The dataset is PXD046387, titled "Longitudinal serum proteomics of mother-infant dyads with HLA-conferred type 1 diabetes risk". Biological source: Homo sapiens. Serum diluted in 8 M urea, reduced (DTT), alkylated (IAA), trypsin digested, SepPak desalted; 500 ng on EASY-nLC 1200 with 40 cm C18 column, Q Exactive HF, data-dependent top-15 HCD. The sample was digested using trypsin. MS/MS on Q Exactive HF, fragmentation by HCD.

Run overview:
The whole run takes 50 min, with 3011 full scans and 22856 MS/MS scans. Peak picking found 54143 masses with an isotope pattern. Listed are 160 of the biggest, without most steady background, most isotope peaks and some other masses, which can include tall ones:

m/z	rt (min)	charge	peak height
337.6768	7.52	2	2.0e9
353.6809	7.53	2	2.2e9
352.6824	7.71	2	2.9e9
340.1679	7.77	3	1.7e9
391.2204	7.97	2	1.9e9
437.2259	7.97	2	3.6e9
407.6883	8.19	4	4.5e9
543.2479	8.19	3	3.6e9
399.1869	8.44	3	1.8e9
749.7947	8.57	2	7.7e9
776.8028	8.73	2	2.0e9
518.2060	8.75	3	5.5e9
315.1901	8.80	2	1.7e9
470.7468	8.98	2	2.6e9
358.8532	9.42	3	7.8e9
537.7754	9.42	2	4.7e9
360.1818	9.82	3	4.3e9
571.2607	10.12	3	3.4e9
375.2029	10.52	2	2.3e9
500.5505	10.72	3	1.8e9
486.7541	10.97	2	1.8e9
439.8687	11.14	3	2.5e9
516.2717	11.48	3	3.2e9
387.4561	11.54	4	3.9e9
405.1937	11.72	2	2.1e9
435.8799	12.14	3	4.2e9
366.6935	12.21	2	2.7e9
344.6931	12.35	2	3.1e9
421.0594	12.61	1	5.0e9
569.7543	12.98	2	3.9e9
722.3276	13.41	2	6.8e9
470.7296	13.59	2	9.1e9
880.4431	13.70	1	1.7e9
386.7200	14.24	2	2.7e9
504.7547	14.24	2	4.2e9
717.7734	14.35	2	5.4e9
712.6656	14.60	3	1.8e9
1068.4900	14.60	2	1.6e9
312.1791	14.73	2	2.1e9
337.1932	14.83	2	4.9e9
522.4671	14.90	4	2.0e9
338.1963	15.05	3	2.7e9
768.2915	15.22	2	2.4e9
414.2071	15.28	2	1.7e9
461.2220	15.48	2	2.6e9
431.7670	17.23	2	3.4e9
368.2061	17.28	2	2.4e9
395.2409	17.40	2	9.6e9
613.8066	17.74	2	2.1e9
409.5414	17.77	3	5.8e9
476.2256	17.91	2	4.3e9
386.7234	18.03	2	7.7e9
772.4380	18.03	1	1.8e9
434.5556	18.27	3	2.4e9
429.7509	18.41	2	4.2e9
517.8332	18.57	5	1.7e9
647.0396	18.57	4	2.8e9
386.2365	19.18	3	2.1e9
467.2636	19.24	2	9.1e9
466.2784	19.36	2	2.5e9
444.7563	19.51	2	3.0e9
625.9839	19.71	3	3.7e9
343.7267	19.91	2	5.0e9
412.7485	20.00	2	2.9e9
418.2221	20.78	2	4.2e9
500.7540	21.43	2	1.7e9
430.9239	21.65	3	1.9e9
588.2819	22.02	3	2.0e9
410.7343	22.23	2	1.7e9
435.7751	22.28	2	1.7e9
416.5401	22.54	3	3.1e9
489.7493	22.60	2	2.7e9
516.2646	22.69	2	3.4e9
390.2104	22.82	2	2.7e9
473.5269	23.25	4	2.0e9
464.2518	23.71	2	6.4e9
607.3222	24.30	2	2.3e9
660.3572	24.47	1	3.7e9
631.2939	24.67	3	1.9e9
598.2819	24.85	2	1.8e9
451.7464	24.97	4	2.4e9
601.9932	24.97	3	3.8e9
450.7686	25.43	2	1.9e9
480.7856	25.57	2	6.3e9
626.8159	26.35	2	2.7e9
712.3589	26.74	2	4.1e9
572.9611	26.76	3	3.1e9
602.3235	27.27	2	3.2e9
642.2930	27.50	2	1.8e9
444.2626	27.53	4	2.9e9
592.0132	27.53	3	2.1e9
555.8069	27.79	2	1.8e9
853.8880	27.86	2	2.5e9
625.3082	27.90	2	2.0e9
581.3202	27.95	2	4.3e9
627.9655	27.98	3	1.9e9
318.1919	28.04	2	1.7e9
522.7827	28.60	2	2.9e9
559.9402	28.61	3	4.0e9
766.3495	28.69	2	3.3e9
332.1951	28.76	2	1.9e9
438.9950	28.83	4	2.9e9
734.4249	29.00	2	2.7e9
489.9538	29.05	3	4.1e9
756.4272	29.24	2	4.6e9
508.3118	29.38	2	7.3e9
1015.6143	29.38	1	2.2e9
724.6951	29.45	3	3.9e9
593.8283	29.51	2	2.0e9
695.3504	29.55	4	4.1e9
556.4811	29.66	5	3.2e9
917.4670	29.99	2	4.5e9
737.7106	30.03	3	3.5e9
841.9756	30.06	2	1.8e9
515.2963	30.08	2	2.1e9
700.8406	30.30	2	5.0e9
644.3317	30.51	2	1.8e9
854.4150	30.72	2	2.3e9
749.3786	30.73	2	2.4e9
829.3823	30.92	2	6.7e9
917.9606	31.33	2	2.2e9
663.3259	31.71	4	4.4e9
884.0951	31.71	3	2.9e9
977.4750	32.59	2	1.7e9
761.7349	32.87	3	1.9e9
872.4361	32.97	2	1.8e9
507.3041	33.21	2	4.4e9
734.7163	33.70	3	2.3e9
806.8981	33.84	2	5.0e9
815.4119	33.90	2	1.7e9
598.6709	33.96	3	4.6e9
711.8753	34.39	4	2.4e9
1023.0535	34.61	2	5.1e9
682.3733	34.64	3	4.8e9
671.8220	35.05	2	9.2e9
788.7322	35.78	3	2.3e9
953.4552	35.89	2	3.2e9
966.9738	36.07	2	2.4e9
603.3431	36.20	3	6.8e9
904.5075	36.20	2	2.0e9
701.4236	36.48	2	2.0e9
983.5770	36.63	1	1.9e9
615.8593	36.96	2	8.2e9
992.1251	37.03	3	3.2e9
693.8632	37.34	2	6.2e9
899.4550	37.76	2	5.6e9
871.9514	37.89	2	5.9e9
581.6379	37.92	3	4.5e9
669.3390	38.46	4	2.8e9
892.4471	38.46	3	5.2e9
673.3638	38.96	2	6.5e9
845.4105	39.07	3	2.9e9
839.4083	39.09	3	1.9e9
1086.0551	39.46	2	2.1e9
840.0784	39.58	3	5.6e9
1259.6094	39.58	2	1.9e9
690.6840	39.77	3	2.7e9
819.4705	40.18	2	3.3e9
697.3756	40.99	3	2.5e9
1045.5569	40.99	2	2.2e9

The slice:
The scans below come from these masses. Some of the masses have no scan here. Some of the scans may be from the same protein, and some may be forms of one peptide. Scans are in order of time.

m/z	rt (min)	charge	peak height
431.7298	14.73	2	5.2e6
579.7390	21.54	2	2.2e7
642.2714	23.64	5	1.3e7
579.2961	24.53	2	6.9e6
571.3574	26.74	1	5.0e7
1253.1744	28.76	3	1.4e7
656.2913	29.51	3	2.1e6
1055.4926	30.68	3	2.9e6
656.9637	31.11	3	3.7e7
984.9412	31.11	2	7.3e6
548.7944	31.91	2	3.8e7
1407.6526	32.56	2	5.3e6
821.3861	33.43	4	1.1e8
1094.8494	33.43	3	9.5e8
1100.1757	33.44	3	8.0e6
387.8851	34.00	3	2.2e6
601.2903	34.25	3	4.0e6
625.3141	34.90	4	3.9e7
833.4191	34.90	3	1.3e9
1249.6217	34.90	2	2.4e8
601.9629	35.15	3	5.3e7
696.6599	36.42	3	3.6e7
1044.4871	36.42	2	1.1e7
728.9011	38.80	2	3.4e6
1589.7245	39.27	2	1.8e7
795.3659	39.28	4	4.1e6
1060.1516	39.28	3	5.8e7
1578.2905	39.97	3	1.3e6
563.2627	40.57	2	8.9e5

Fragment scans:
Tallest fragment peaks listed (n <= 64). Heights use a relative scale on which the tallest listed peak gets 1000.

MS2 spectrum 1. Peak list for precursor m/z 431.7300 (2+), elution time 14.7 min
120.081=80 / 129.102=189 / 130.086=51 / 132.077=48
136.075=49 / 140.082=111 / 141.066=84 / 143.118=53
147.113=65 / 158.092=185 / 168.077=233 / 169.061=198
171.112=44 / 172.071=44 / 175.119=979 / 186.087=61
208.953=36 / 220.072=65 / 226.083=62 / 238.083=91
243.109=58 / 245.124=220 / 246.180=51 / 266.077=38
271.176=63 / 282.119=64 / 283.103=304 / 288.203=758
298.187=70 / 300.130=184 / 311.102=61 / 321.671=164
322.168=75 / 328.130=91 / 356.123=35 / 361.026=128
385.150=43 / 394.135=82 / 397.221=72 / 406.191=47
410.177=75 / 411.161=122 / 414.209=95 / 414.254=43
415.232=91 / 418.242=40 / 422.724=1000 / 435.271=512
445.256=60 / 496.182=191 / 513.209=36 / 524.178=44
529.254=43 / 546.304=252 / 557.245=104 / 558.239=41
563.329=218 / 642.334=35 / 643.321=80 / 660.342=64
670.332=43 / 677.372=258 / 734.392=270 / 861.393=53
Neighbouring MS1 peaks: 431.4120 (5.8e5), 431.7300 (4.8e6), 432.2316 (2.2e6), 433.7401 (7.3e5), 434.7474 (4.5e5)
Fragment ions:
175.119  y1
288.203  y2
435.271  y3
563.329  y4
677.372  y5
734.392  y6
186.087  b2
300.130  b3
271.176  y2-NH3
418.242  y3-NH3
546.304  y4-NH3
660.342  y5-NH3
168.077  b2-H2O
169.061  b2-NH3
282.119  b3-H2O
283.103  b3-NH3
410.177  b4-H2O
411.161  b4-NH3
557.245  b5-H2O
670.332  b6-H2O
158.092  a2
422.724  parent-H2O^2
172.071  int. GN
243.109  int. NQ
120.081  immonium F
Shortlist:
* QGNQFLR 99%
Source protein: Hemopexin (HPX, P02790)

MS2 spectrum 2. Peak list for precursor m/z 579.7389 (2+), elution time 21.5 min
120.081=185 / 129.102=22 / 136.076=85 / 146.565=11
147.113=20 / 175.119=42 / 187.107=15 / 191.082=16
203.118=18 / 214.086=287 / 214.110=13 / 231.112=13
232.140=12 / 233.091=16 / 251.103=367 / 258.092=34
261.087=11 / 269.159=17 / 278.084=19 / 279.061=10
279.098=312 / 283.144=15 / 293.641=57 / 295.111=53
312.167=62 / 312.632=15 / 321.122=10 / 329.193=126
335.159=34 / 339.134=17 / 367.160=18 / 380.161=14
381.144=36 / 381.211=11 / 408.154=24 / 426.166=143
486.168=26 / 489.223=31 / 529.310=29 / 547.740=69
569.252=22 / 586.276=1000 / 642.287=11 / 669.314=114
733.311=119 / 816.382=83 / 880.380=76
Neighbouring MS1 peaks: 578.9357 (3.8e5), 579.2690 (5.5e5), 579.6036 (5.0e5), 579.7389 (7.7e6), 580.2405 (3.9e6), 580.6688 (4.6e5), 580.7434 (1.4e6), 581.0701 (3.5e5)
Fragment ions:
175.119  y1
232.140  y2
329.193  y3
489.223  y4
586.276  y5
293.641  y5^2
733.311  y6
367.160  y6^2
880.380  y7
279.098  b2
426.166  b3
312.167  y3-NH3
569.252  y5-NH3
669.314  y6-CH4SO
335.159  y6-CH4SO^2
816.382  y7-CH4SO
261.087  b2-H2O
408.154  b3-H2O
251.103  a2
547.740  parent-CH4SO^2
258.092  int. PC[+57.0215]
295.111  int. FM[+15.9949]
120.081  immonium F
136.076  immonium Y
Shortlist:
* DYFM[+15.9949]PC[+57.0215]PGR 99%
Source protein: Hemopexin (HPX, P02790)

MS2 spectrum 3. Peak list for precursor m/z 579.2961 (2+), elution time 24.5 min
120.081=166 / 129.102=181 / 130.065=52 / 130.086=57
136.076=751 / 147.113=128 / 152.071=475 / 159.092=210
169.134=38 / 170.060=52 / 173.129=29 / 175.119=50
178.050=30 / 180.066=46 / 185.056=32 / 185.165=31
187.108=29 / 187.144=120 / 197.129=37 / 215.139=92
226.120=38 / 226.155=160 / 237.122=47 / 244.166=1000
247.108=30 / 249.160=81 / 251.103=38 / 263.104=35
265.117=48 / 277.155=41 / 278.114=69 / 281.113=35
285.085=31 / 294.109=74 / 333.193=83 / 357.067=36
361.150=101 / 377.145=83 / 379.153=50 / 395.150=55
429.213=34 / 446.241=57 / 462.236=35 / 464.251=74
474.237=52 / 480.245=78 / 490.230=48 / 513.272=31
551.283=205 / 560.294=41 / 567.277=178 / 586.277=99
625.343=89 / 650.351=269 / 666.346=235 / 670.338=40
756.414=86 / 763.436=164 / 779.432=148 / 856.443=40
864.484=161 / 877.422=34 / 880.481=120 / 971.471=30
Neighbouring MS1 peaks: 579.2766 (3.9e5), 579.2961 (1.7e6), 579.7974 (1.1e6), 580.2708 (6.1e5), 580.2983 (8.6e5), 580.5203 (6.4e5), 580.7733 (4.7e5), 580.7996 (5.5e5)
Fragment ions: no assignments
Shortlist: not identified

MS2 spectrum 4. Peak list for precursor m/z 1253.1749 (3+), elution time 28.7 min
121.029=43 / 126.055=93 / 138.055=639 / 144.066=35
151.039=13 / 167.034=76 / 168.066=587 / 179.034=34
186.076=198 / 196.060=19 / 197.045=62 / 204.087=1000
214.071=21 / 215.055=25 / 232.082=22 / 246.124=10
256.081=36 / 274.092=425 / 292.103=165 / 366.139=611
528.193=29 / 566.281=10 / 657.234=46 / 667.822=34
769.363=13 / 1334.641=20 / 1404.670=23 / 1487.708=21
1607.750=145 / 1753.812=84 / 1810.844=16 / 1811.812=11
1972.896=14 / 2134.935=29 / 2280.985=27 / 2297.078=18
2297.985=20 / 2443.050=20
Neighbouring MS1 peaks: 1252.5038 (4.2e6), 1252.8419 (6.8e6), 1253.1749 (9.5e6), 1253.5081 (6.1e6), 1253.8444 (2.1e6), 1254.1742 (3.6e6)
Fragment ions: no assignments
Shortlist: not identified

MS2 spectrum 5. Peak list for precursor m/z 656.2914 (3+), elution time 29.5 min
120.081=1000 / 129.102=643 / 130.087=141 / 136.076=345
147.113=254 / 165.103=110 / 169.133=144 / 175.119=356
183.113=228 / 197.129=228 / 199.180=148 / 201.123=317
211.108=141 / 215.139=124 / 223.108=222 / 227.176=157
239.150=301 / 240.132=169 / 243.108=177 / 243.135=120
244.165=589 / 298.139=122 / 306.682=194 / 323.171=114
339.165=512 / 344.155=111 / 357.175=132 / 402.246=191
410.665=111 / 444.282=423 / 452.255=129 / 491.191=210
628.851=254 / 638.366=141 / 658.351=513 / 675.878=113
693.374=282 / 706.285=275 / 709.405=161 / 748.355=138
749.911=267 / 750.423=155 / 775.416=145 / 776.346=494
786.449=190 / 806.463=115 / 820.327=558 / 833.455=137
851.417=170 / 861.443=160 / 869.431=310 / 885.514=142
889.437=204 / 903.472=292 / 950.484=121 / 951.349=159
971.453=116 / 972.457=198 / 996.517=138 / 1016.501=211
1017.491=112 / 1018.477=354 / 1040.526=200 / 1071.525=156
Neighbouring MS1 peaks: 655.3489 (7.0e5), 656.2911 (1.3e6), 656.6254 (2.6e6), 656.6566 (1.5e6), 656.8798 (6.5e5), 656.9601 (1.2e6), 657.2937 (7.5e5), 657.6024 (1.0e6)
Fragment ions:
147.113  y1
444.282  y4
638.366  y6
709.405  y7
869.431  y8
1016.501  y9
491.191  b4
706.285  b6
820.327  b7
129.102  y1-H2O
130.087  y1-NH3
851.417  y8-H2O
120.081  immonium F
Shortlist:
* M[+15.9949]D[-18.0106]VFSQNMFC[+57.0215]AGHPSLK 65%
* M[+15.9949]DVFS[-18.0106]QNMFC[+57.0215]AGHPSLK 15%
* MD[-18.0106]VFSQNM[+15.9949]FC[+57.0215]AGHPSLK 5%
Source protein: Complement C1r subcomponent (C1R, P00736)

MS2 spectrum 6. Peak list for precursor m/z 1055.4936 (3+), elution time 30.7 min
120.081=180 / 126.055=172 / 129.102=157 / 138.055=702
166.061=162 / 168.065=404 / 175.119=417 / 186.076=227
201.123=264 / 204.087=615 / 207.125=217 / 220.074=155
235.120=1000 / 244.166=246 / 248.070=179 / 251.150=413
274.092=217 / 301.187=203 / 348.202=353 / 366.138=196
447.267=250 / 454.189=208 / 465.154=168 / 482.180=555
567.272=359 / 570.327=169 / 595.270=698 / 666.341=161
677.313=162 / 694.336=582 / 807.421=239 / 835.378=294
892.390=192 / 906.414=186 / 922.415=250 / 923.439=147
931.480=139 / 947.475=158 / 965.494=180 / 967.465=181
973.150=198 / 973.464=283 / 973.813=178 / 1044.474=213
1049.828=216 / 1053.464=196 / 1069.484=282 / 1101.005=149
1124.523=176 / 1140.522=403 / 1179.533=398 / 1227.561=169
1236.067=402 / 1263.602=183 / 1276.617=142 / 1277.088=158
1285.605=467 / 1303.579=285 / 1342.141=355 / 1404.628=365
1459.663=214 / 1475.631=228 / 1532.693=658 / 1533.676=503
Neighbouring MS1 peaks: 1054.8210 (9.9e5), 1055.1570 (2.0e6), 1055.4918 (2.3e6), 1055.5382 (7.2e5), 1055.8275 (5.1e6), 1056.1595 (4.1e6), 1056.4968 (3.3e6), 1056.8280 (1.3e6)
Fragment ions:
175.119  y1
677.313  y4
835.378  y6
922.415  y7
1069.484  y8
1140.522  y9
1303.579  y10
1404.628  y11
1532.693  y13
892.390  y15^2
1179.533  y21^2
1236.067  y22^2
1285.605  y23^2
1342.141  y24^2
248.070  b2
482.180  b4
595.270  b5
694.336  b6
807.421  b7
965.494  b9
1227.561  y22-NH3^2
1276.617  y23-H2O^2
1277.088  y23-NH3^2
947.475  b9-H2O
220.074  a2
454.189  a4
567.272  a5
666.341  a6
1049.828  parent-NH3^3
201.123  int. LS
207.125  int. PH-CO
235.120  int. PH
251.150  int. HL
348.202  int. PHL
120.081  immonium F
Shortlist:
* C[+57.0215]SPHLVLSALTSDNHGATYAFSGTHYW[+15.9949]R 65%
* C[+57.0215]SPHLVLSALTSDNHGATYAFSGTH[+15.9949]YWR 10%
Source protein: Hemopexin (HPX, P02790), if the peptide is right

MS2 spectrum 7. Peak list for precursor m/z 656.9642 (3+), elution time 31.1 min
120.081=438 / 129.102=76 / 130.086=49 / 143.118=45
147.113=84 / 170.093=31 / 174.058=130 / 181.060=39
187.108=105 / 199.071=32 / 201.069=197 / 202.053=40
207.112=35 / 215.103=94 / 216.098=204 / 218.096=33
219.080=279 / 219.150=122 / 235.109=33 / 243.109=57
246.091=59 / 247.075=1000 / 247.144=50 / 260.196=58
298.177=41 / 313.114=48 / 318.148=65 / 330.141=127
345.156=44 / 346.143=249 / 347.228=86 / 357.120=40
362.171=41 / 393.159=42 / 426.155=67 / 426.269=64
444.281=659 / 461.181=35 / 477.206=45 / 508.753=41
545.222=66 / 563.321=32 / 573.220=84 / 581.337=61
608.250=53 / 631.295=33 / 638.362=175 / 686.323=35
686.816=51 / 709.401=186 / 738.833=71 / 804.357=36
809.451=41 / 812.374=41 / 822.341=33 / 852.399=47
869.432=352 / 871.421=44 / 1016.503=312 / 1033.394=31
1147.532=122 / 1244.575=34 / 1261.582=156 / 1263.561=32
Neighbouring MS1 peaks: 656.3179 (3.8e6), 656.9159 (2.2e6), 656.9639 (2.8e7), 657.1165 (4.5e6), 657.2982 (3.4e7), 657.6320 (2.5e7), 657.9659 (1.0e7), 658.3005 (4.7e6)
Fragment ions:
147.113  y1
260.196  y2
347.228  y3
444.281  y4
581.337  y5
638.362  y6
709.401  y7
869.432  y8
1016.503  y9
508.753  y9^2
1147.532  y10
1261.582  y11
631.295  y11^2
738.833  y13^2
812.374  y14^2
247.075  b2
346.143  b3
822.341  b7
129.102  y1-H2O
130.086  y1-NH3
426.269  y4-H2O
852.399  y8-NH3
686.323  y12-H2O^2
686.816  y12-NH3^2
219.080  a2
318.148  a3
187.108  int. DV-CO
207.112  int. FS-CO
215.103  int. DV
216.098  int. SQ
218.096  int. NM-CO
219.150  int. VF-CO
235.109  int. FS
243.109  int. QN
246.091  int. NM
247.144  int. VF
298.177  int. PSL
330.141  int. SQN
362.171  int. DVF
393.159  int. NMF
426.155  int. C[+57.0215]AGH
461.181  int. SQNM
477.206  int. FSQN
120.081  immonium F
Shortlist:
* MDVFSQNMFC[+57.0215]AGHPSLK 99%
Source protein: Complement C1r subcomponent (C1R, P00736)

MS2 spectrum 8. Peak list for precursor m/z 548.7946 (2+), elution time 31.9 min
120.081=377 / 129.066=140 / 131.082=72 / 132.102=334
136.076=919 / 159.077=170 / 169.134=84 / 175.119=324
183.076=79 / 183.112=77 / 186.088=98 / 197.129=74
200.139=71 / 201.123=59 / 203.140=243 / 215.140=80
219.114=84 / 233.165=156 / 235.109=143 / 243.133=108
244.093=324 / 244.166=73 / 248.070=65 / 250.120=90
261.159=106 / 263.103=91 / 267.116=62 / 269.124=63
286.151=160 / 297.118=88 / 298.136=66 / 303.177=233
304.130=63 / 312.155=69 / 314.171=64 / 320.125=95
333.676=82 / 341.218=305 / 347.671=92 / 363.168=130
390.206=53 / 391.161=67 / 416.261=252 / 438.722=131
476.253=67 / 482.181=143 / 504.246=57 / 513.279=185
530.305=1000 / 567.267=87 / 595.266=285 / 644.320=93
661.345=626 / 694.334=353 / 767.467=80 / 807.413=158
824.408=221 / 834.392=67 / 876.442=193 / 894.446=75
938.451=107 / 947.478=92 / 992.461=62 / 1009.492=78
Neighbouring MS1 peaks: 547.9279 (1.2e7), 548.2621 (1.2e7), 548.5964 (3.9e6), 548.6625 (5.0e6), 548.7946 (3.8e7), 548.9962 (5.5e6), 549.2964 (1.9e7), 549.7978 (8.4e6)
Fragment ions:
132.102  y1
203.140  y2
248.070  b2
482.181  b4
595.266  b5
298.136  b5^2
694.334  b6
347.671  b6^2
807.413  b7
894.446  b8
416.261  y8-H2O^2
876.442  b8-H2O
438.722  b8-H2O^2
947.478  b9-H2O
567.267  a5
Shortlist:
* C[+57.0215]SPHLVLSAL 99%
Source protein: Hemopexin (HPX, P02790)

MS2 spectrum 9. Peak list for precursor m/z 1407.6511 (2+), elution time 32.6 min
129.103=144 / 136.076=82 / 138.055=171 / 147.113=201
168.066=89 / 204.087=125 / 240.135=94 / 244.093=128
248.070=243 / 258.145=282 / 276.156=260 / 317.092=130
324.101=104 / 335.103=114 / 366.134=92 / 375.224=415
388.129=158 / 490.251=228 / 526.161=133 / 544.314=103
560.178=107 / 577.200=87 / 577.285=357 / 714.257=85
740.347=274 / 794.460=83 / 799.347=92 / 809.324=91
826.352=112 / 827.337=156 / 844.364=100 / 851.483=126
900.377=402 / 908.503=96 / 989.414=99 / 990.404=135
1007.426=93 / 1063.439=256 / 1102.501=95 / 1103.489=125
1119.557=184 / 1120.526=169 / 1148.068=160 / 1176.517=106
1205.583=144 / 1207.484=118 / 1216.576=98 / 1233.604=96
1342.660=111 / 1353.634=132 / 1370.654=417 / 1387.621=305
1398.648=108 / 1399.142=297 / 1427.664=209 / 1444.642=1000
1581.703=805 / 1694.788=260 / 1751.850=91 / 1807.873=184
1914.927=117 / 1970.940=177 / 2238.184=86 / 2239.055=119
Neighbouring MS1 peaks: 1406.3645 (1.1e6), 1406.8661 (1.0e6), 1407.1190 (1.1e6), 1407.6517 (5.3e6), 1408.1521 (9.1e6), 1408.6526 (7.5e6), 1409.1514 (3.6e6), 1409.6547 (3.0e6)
Fragment ions:
147.113  y1
276.156  y2
375.224  y3
490.251  y4
577.285  y5
740.347  y6
900.377  y7
1063.439  y8
1176.517  y9
1387.621  y11
1444.642  y12
1581.703  y13
1694.788  y14
1807.873  y15
1970.940  y16
1119.557  y19^2
1148.068  y20^2
248.070  b2
335.103  b3
577.200  b6
844.364  b9
1007.426  b10
1233.604  b12
1370.654  b13
1427.664  b14
1751.850  b17
1914.927  b18
129.103  y1-H2O
258.145  y2-H2O
317.092  b3-H2O
388.129  b4-H2O
560.178  b6-NH3
714.257  b8-NH3
826.352  b9-H2O
827.337  b9-NH3
989.414  b10-H2O
990.404  b10-NH3
1102.501  b11-H2O
1103.489  b11-NH3
1216.576  b12-NH3
1353.634  b13-NH3
1342.660  a13
1398.648  parent-H2O^2
1399.142  parent-NH3^2
324.101  int. YC[+57.0215]
526.161  int. C[+57.0215]YSD
544.314  int. PGLYL
136.076  immonium Y
Shortlist:
* SC[+57.0215]SANGPGLYLIHGPNLYC[+57.0215]YSDVEK 99%
Source protein: Hemopexin (HPX, P02790)

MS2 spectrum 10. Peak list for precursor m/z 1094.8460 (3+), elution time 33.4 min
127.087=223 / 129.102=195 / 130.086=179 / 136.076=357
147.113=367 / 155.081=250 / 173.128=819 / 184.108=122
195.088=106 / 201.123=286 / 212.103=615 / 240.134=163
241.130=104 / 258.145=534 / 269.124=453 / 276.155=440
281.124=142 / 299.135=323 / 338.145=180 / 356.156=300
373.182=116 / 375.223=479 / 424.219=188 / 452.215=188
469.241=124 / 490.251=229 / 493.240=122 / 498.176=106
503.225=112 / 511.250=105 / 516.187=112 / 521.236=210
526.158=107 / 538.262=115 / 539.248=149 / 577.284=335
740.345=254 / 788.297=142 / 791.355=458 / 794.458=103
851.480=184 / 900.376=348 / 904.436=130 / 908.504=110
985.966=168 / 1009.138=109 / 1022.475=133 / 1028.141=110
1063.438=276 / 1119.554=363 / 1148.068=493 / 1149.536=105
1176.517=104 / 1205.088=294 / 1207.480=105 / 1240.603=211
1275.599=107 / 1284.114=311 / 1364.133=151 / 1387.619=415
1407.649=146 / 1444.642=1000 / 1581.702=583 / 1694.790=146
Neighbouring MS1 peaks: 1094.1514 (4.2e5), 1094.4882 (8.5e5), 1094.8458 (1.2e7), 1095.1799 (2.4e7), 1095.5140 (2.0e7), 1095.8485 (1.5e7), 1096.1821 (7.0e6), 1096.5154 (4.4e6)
Against scan 9, this peptide measures about 468.23 Da heavier. Recurring here: that scan's y8, y9, y11, y12, y13, y14, y19^2 and y20^2.
Fragment ions:
147.113  y1
276.155  y2
375.223  y3
490.251  y4
577.284  y5
740.345  y6
900.376  y7
1063.438  y8
1176.517  y9
1387.619  y11
1444.642  y12
1581.702  y13
791.355  y13^2
1694.790  y14
904.436  y15^2
985.966  y16^2
1119.554  y19^2
1148.068  y20^2
1205.088  y21^2
1240.603  y22^2
1284.114  y23^2
1364.133  y24^2
1407.649  y25^2
1009.138  y27^3
1028.141  y28^3
201.123  b2
258.145  b3
469.241  b5
129.102  y1-H2O
130.086  y1-NH3
1275.599  y23-NH3^2
240.134  b3-H2O
452.215  b5-NH3
538.262  b6-H2O
539.248  b6-NH3
173.128  a2
127.087  int. GP-CO
155.081  int. GP
184.108  int. PN-CO
195.088  int. HG
212.103  int. PN
269.124  int. GPN
281.124  int. PNS-H2O
299.135  int. PNS
356.156  int. GPNS
526.158  int. C[+57.0215]YSD
136.076  immonium Y
Shortlist:
* SLGPNSC[+57.0215]SANGPGLYLIHGPNLYC[+57.0215]YSDVEK 99%
Source protein: Hemopexin (HPX, P02790)

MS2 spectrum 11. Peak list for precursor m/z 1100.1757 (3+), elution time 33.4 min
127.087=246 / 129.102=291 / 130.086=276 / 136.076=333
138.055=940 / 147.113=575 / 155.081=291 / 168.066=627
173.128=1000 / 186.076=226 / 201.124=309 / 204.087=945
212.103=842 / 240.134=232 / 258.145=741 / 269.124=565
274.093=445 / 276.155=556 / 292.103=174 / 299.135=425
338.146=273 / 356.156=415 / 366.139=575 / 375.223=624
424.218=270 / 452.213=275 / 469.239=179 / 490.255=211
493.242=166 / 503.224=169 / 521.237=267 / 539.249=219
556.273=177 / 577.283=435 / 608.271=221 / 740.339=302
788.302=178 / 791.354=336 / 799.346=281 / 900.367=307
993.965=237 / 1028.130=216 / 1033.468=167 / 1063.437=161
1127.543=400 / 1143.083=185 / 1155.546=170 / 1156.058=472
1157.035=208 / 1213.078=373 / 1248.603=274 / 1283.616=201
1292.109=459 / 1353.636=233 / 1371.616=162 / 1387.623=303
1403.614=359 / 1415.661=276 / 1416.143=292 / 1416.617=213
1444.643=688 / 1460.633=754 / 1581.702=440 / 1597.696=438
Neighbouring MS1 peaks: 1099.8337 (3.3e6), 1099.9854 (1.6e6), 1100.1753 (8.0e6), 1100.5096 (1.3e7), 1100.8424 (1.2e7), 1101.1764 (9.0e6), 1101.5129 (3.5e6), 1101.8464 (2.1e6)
Fragment ions:
147.113  y1
276.155  y2
375.223  y3
490.255  y4
577.283  y5
740.339  y6
900.367  y7
1063.437  y8
1387.623  y11
1444.643  y12
1581.702  y13
791.354  y13^2
1127.543  y19^2
1156.058  y20^2
1213.078  y21^2
1248.603  y22^2
1292.109  y23^2
1415.661  y25^2
1033.468  y28^3
201.124  b2
258.145  b3
469.239  b5
556.273  b6
129.102  y1-H2O
130.086  y1-NH3
240.134  b3-H2O
452.213  b5-NH3
539.249  b6-NH3
173.128  a2
127.087  int. GP-CO
155.081  int. GP
212.103  int. PN
269.124  int. GPN
299.135  int. PNS
356.156  int. GPNS
136.076  immonium Y
Shortlist:
* SLGPNSC[+57.0215]SANGP[+15.9949]GLYLIHGPNLYC[+57.0215]YSDVEK 40%
* SLGPNSC[+57.0215]SANGPGLYLIHGP[+15.9949]NLYC[+57.0215]YSDVEK 20%
* SLGPNSC[+57.0215]SANGPGLYLIH[+15.9949]GPNLYC[+57.0215]YSDVEK 15%
Source protein: Hemopexin (HPX, P02790), if the peptide is right

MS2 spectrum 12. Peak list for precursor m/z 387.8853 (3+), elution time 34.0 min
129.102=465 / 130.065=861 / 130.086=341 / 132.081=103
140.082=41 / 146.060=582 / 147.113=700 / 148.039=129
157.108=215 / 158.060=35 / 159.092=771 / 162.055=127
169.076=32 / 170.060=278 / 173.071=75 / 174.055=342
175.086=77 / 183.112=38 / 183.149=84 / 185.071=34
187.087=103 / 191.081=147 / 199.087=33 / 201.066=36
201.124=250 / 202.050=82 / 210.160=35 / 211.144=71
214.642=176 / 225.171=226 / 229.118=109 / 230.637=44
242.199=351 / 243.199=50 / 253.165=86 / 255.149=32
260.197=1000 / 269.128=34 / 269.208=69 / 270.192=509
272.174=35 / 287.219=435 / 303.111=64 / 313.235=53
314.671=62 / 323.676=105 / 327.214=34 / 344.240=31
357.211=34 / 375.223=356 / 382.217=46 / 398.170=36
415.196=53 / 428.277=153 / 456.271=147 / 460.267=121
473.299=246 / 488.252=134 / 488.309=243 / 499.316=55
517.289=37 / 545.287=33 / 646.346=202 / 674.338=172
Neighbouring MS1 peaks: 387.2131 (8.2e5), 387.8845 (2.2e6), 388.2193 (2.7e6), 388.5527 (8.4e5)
Fragment ions:
147.113  y1
260.197  y2
375.223  y3
488.309  y4
270.192  b2
456.271  b3
674.338  b4
129.102  y1-H2O
130.086  y1-NH3
357.211  y3-H2O
253.165  b2-NH3
242.199  a2
428.277  a3
646.346  a4
201.124  int. LD-CO
229.118  int. LD
159.092  immonium W
Shortlist:
* RLWW[+31.9898]LDLK 75%
* RLW[+31.9898]WLDLK 15%
Source protein: Hemopexin (HPX, P02790)

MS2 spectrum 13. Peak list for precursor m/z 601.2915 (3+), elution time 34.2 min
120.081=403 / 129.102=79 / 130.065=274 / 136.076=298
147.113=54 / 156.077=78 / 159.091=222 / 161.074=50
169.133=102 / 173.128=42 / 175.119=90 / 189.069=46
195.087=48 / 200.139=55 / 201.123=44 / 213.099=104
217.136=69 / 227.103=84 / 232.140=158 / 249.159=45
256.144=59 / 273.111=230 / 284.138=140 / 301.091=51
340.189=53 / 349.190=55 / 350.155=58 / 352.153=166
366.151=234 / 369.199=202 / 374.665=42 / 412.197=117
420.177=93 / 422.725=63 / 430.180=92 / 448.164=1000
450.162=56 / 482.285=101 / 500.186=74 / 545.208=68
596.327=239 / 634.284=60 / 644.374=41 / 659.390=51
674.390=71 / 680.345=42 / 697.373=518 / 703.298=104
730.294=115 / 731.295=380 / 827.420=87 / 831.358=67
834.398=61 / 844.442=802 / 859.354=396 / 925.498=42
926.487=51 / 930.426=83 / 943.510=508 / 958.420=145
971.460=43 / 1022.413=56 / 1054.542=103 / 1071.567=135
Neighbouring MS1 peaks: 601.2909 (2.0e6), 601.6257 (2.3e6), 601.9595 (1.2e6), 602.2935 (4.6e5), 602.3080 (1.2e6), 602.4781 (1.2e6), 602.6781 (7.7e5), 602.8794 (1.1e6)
Fragment ions: no assignments
Shortlist: no peptide assigned

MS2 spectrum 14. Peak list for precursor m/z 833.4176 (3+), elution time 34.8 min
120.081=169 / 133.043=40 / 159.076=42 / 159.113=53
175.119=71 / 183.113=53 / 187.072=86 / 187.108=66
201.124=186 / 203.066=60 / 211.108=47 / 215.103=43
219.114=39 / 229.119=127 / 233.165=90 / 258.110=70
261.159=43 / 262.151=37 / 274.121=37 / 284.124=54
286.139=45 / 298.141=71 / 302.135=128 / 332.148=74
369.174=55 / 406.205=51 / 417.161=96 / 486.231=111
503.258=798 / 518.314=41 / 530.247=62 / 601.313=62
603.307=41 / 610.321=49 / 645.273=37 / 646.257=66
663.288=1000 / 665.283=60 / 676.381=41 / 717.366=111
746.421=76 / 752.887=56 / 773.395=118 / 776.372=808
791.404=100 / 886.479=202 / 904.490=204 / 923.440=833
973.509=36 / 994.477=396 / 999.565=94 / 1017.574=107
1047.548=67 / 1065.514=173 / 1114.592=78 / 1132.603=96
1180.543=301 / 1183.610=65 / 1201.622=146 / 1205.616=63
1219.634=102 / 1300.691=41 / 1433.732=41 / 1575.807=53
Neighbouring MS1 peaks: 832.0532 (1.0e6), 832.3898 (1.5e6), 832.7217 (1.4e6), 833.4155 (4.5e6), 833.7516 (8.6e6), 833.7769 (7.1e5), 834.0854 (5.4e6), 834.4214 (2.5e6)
Fragment ions:
175.119  y1
262.151  y2
406.205  y4
503.258  y5
663.288  y6
332.148  y6^2
776.372  y7
923.440  y8
994.477  y9
1065.514  y10
1180.543  y11
229.119  b2
286.139  b3
791.404  b8
904.490  b9
1017.574  b10
1132.603  b11
1219.634  b12
610.321  b12^2
1433.732  b14
717.366  b14^2
752.887  b15^2
1575.807  b16
486.231  y5-NH3
645.273  y6-H2O
646.257  y6-NH3
211.108  b2-H2O
369.174  b4-H2O
773.395  b8-H2O
886.479  b9-H2O
999.565  b10-H2O
1114.592  b11-H2O
1201.622  b12-H2O
601.313  b12-H2O^2
1300.691  b13-H2O
201.124  a2
159.076  int. GT
159.113  int. SV-CO
187.072  int. DA
187.108  int. SV
203.066  int. DS
215.103  int. VD
219.114  int. AF
233.165  int. FI-CO
258.110  int. DAA
261.159  int. FI
274.121  int. IC[+57.0215]
284.124  int. DSV-H2O
302.135  int. DSV
417.161  int. DSVD
120.081  immonium F
133.043  immonium C(cam)
Shortlist:
* EVGTPHGIILDSVDAAFIC[+57.0215]PGSSR 99%
Source protein: Hemopexin (HPX, P02790)

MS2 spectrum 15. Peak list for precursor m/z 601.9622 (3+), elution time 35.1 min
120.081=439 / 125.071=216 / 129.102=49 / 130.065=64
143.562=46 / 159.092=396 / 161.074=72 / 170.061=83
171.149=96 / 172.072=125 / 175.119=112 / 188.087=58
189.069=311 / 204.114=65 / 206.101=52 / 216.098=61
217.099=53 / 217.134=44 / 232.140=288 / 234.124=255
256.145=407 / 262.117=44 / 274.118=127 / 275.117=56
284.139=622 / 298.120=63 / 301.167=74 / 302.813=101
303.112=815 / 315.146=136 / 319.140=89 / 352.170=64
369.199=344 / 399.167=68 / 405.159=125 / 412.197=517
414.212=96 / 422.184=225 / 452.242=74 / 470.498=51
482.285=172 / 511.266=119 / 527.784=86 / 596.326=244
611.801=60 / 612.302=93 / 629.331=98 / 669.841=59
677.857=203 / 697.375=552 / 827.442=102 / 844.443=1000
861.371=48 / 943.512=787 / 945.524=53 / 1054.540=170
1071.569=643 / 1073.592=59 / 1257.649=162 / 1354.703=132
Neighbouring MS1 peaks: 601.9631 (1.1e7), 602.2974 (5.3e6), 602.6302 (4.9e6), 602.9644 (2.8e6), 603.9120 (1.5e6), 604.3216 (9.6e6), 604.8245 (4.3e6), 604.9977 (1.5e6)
Fragment ions:
175.119  y1
232.140  y2
369.199  y3
482.285  y4
596.326  y5
697.375  y6
844.443  y7
943.512  y8
1071.569  y9
1257.649  y10
629.331  y10^2
1354.703  y11
677.857  y11^2
189.069  b2
303.112  b3
861.371  b7
352.170  y3-NH3
414.212  y7-NH3^2
1054.540  y9-NH3
161.074  a2
275.117  a3
172.072  int. GN
216.098  int. TN
234.124  int. NF-CO
256.145  int. PW-CO
262.117  int. NF
284.139  int. PW
315.146  int. WQ
319.140  int. GNF
412.197  int. PWQ
511.266  int. PWQV
120.081  immonium F
159.092  immonium W
Shortlist:
* MGNFPWQVFTNIHGR 99%
Source protein: Complement C1r subcomponent (C1R, P00736)

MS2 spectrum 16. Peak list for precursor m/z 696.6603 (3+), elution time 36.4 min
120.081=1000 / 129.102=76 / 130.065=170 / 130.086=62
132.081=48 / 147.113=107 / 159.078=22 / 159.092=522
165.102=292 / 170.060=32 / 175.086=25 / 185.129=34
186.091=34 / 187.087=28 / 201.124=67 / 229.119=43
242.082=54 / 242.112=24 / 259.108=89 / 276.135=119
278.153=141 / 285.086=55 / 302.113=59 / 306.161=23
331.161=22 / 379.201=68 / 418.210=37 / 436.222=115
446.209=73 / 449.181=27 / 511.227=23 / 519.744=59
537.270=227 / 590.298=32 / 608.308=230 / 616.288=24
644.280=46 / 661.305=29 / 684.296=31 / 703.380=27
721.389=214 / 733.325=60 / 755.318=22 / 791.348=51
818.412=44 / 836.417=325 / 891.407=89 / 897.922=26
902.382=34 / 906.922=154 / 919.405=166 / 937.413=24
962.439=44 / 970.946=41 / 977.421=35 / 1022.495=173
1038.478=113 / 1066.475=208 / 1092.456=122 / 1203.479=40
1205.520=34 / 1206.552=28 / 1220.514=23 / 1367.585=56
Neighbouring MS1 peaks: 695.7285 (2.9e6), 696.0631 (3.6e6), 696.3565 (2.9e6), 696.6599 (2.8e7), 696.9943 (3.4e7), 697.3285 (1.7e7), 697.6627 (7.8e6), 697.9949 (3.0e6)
Fragment ions:
147.113  y1
278.153  y2
379.201  y3
436.222  y4
537.270  y5
608.308  y6
721.389  y7
836.417  y8
1022.495  y9
906.922  y15^2
970.946  y16^2
276.135  b2
733.325  b6
919.405  b7
1066.475  b8
1367.585  b10
684.296  b10^2
129.102  y1-H2O
130.086  y1-NH3
418.210  y4-H2O
590.298  y6-H2O
703.380  y7-H2O
818.412  y8-H2O
897.922  y15-H2O^2
259.108  b2-NH3
902.382  b7-NH3
891.407  a7
1038.478  a8
159.078  int. TG
185.129  int. LA
201.124  int. DL-CO
229.119  int. DL
302.113  int. WD
331.161  int. ATGT
449.181  int. FWD
120.081  immonium F
159.092  immonium W
Shortlist:
* FQGDREWFWDLATGTMK 99%
Source protein: Hemopexin (HPX, P02790)

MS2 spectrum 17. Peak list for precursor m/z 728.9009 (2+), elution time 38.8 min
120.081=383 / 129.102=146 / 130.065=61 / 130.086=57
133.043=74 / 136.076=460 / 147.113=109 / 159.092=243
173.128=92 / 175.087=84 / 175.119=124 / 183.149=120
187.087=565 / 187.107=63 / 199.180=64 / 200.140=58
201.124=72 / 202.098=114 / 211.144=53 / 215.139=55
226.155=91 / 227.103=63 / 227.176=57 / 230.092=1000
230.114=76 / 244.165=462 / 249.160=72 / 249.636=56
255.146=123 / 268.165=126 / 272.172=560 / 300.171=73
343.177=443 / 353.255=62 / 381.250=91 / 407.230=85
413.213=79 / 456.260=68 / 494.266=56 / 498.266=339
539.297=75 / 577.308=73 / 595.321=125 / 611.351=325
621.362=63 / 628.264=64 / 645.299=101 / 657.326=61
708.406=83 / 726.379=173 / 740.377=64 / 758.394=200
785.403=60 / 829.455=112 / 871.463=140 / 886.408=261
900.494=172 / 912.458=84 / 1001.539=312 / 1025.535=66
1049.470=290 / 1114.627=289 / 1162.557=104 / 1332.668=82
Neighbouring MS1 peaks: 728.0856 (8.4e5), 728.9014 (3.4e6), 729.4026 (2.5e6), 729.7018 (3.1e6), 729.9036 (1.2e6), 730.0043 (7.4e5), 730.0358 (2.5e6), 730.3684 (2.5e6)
Fragment ions:
147.113  y1
244.165  y2
407.230  y3
621.362  y5
829.455  y7
900.494  y8
1001.539  y9
1114.627  y10
230.092  b1
343.177  b2
456.260  b3
129.102  y1-H2O
130.086  y1-NH3
226.155  y2-H2O
539.297  b4-H2O
202.098  a1
136.076  immonium Y
159.092  immonium W
Shortlist:
* [+43.0058]-WILTAAHTLYPK 70%
* [+43.0058]-WILTAAHTIYPK 15%
Source protein: Complement C1r subcomponent (C1R, P00736) (or a close relative)

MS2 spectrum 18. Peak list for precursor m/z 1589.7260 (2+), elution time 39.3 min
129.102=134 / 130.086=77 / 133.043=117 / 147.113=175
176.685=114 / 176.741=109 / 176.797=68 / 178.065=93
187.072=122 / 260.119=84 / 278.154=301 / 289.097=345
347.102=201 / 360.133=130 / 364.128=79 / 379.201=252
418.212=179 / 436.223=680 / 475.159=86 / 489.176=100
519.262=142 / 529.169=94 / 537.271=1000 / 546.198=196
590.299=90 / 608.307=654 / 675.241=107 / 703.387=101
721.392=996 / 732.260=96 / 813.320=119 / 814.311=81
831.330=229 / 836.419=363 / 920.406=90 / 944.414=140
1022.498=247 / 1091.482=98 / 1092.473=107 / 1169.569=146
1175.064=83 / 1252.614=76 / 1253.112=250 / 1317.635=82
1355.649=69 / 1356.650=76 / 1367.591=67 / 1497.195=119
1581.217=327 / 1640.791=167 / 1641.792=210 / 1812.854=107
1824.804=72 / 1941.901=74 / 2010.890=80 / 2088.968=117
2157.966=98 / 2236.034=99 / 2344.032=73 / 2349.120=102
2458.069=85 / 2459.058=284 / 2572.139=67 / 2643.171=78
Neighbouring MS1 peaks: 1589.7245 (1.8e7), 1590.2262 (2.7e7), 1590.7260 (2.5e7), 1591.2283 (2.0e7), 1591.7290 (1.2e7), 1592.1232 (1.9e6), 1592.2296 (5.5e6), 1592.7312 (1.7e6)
Compared with scan 16, this peptide measures about 1090.48 Da heavier. Recurring here: that scan's y2, y3, y4, y5, y6, y7, y8 and y9. Moved by the same mass: that scan's b10 to 2458.069 (b20 here).
Fragment ions:
147.113  y1
278.154  y2
379.201  y3
436.223  y4
537.271  y5
608.307  y6
721.392  y7
836.419  y8
1022.498  y9
1169.569  y10
1355.649  y11
1640.791  y13
1812.854  y15
1252.614  y21^2
187.072  b2
347.102  b3
475.159  b4
546.198  b5
675.241  b6
732.260  b7
831.330  b8
944.414  b9
1091.482  b10
2458.069  b20
129.102  y1-H2O
130.086  y1-NH3
418.212  y4-H2O
519.262  y5-H2O
590.299  y6-H2O
703.387  y7-H2O
529.169  b5-NH3
813.320  b8-H2O
814.311  b8-NH3
1581.217  parent-NH3^2
289.097  int. C[+57.0215]Q
360.133  int. C[+57.0215]QA
489.176  int. EC[+57.0215]QA
133.043  immonium C(cam)
1356.650  y11+i
1641.792  y13+i
Shortlist:
* GEC[+57.0215]QAEGVLFFQGDREWFWDLATGTMK 99%
Source protein: Hemopexin (HPX, P02790)

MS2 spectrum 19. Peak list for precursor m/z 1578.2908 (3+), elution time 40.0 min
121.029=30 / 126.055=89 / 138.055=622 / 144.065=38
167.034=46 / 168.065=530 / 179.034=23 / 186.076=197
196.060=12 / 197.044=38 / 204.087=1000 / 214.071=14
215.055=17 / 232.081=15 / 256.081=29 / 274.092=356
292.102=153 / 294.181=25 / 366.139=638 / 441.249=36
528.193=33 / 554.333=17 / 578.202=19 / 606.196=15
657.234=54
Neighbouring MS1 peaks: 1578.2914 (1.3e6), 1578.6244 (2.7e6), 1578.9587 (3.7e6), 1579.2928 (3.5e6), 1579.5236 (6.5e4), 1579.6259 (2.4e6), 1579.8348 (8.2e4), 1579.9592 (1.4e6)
Fragment ions: no assignments
Shortlist: no reliable match

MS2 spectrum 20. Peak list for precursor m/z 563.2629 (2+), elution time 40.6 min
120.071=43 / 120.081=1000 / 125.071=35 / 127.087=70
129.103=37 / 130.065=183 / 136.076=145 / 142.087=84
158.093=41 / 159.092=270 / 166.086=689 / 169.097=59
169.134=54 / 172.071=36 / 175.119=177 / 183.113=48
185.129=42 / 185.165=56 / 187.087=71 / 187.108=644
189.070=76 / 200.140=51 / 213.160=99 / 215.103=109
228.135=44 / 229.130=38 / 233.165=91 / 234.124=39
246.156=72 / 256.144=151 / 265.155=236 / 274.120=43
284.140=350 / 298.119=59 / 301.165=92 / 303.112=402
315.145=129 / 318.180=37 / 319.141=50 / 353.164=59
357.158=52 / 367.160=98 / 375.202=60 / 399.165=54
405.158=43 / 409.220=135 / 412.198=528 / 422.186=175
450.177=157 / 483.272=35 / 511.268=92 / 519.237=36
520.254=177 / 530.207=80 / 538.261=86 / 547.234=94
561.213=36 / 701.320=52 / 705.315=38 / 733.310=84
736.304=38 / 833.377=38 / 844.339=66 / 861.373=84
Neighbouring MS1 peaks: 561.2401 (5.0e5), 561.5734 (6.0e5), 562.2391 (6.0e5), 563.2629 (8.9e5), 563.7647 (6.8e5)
Compared with scan 15, the neutral mass is about 678.35 Da lighter. Shared peaks include scan 15's b2, b3 and b7. Moved by the same mass: scan 15's y7 to 166.086 (y1 here), y8 to 265.155 (y2 here).
Fragment ions:
166.086  y1
265.155  y2
189.070  b2
303.112  b3
450.177  b4
547.234  b5
733.310  b6
861.373  b7
375.202  y3-H2O
530.207  b5-NH3
844.339  b7-NH3
422.186  a4
519.237  a5
705.315  a6
833.377  a7
319.141  int. GNF
412.198  int. PWQ
511.268  int. PWQV
120.081  immonium F
159.092  immonium W
Shortlist:
* MGNFPWQVF 99%
Source protein: Complement C1r subcomponent (C1R, P00736)

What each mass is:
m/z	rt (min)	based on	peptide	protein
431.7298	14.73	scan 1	QGNQFLR	HPX
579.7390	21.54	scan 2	DYFM[+15.9949]PC[+57.0215]PGR	HPX
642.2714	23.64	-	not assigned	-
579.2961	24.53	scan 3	not assigned	-
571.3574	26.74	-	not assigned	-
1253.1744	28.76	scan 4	not assigned	-
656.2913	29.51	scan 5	M[+15.9949]D[-18.0106]VFSQNMFC[+57.0215]AGHPSLK (site uncertain)	C1R
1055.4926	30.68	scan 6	C[+57.0215]SPHLVLSALTSDNHGATYAFSGTHYW[+15.9949]R (uncertain)	HPX, if the peptide is right
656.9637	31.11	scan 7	MDVFSQNMFC[+57.0215]AGHPSLK	C1R
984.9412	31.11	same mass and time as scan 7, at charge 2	MDVFSQNMFC[+57.0215]AGHPSLK	C1R
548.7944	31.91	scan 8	C[+57.0215]SPHLVLSAL	HPX
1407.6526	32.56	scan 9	SC[+57.0215]SANGPGLYLIHGPNLYC[+57.0215]YSDVEK	HPX
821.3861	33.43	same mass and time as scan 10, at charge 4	SLGPNSC[+57.0215]SANGPGLYLIHGPNLYC[+57.0215]YSDVEK	HPX
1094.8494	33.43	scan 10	SLGPNSC[+57.0215]SANGPGLYLIHGPNLYC[+57.0215]YSDVEK	HPX
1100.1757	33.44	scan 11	SLGPNSC[+57.0215]SANGP[+15.9949]GLYLIHGPNLYC[+57.0215]YSDVEK (only a guess)	HPX, if the peptide is right
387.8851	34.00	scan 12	RLWW[+31.9898]LDLK (site uncertain)	HPX
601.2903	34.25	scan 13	not assigned	-
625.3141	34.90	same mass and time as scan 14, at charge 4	EVGTPHGIILDSVDAAFIC[+57.0215]PGSSR	HPX
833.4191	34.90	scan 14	EVGTPHGIILDSVDAAFIC[+57.0215]PGSSR	HPX
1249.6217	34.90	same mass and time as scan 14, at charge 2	EVGTPHGIILDSVDAAFIC[+57.0215]PGSSR	HPX
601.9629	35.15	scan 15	MGNFPWQVFTNIHGR	C1R
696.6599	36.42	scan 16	FQGDREWFWDLATGTMK	HPX
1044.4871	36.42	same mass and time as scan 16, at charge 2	FQGDREWFWDLATGTMK	HPX
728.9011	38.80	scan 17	[+43.0058]-WILTAAHTLYPK (I or L uncertain)	C1R (or a close relative)
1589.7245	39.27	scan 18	GEC[+57.0215]QAEGVLFFQGDREWFWDLATGTMK	HPX
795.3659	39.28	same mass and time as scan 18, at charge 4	GEC[+57.0215]QAEGVLFFQGDREWFWDLATGTMK	HPX
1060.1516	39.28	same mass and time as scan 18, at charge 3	GEC[+57.0215]QAEGVLFFQGDREWFWDLATGTMK	HPX
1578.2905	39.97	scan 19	not assigned	-
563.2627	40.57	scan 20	MGNFPWQVF	C1R

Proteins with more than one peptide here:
- Scans 1, 2, 8, 9, 10, 12, 14, 16 and 18: 9 peptides of Hemopexin (HPX, P02790). These scans cover residues 152-178, 202-208, 226-234, 257-266, 348-371, 379-386 and 412-441 of its 462 residues. Scans 6 and 11 may belong here too.
- Scans 5, 7, 15, 17 and 20: 4 peptides of Complement C1r subcomponent (C1R, P00736). These scans cover residues 472-486, 496-507 and 630-646 of its 705 residues. 1 of the peptides could also come from a close relative.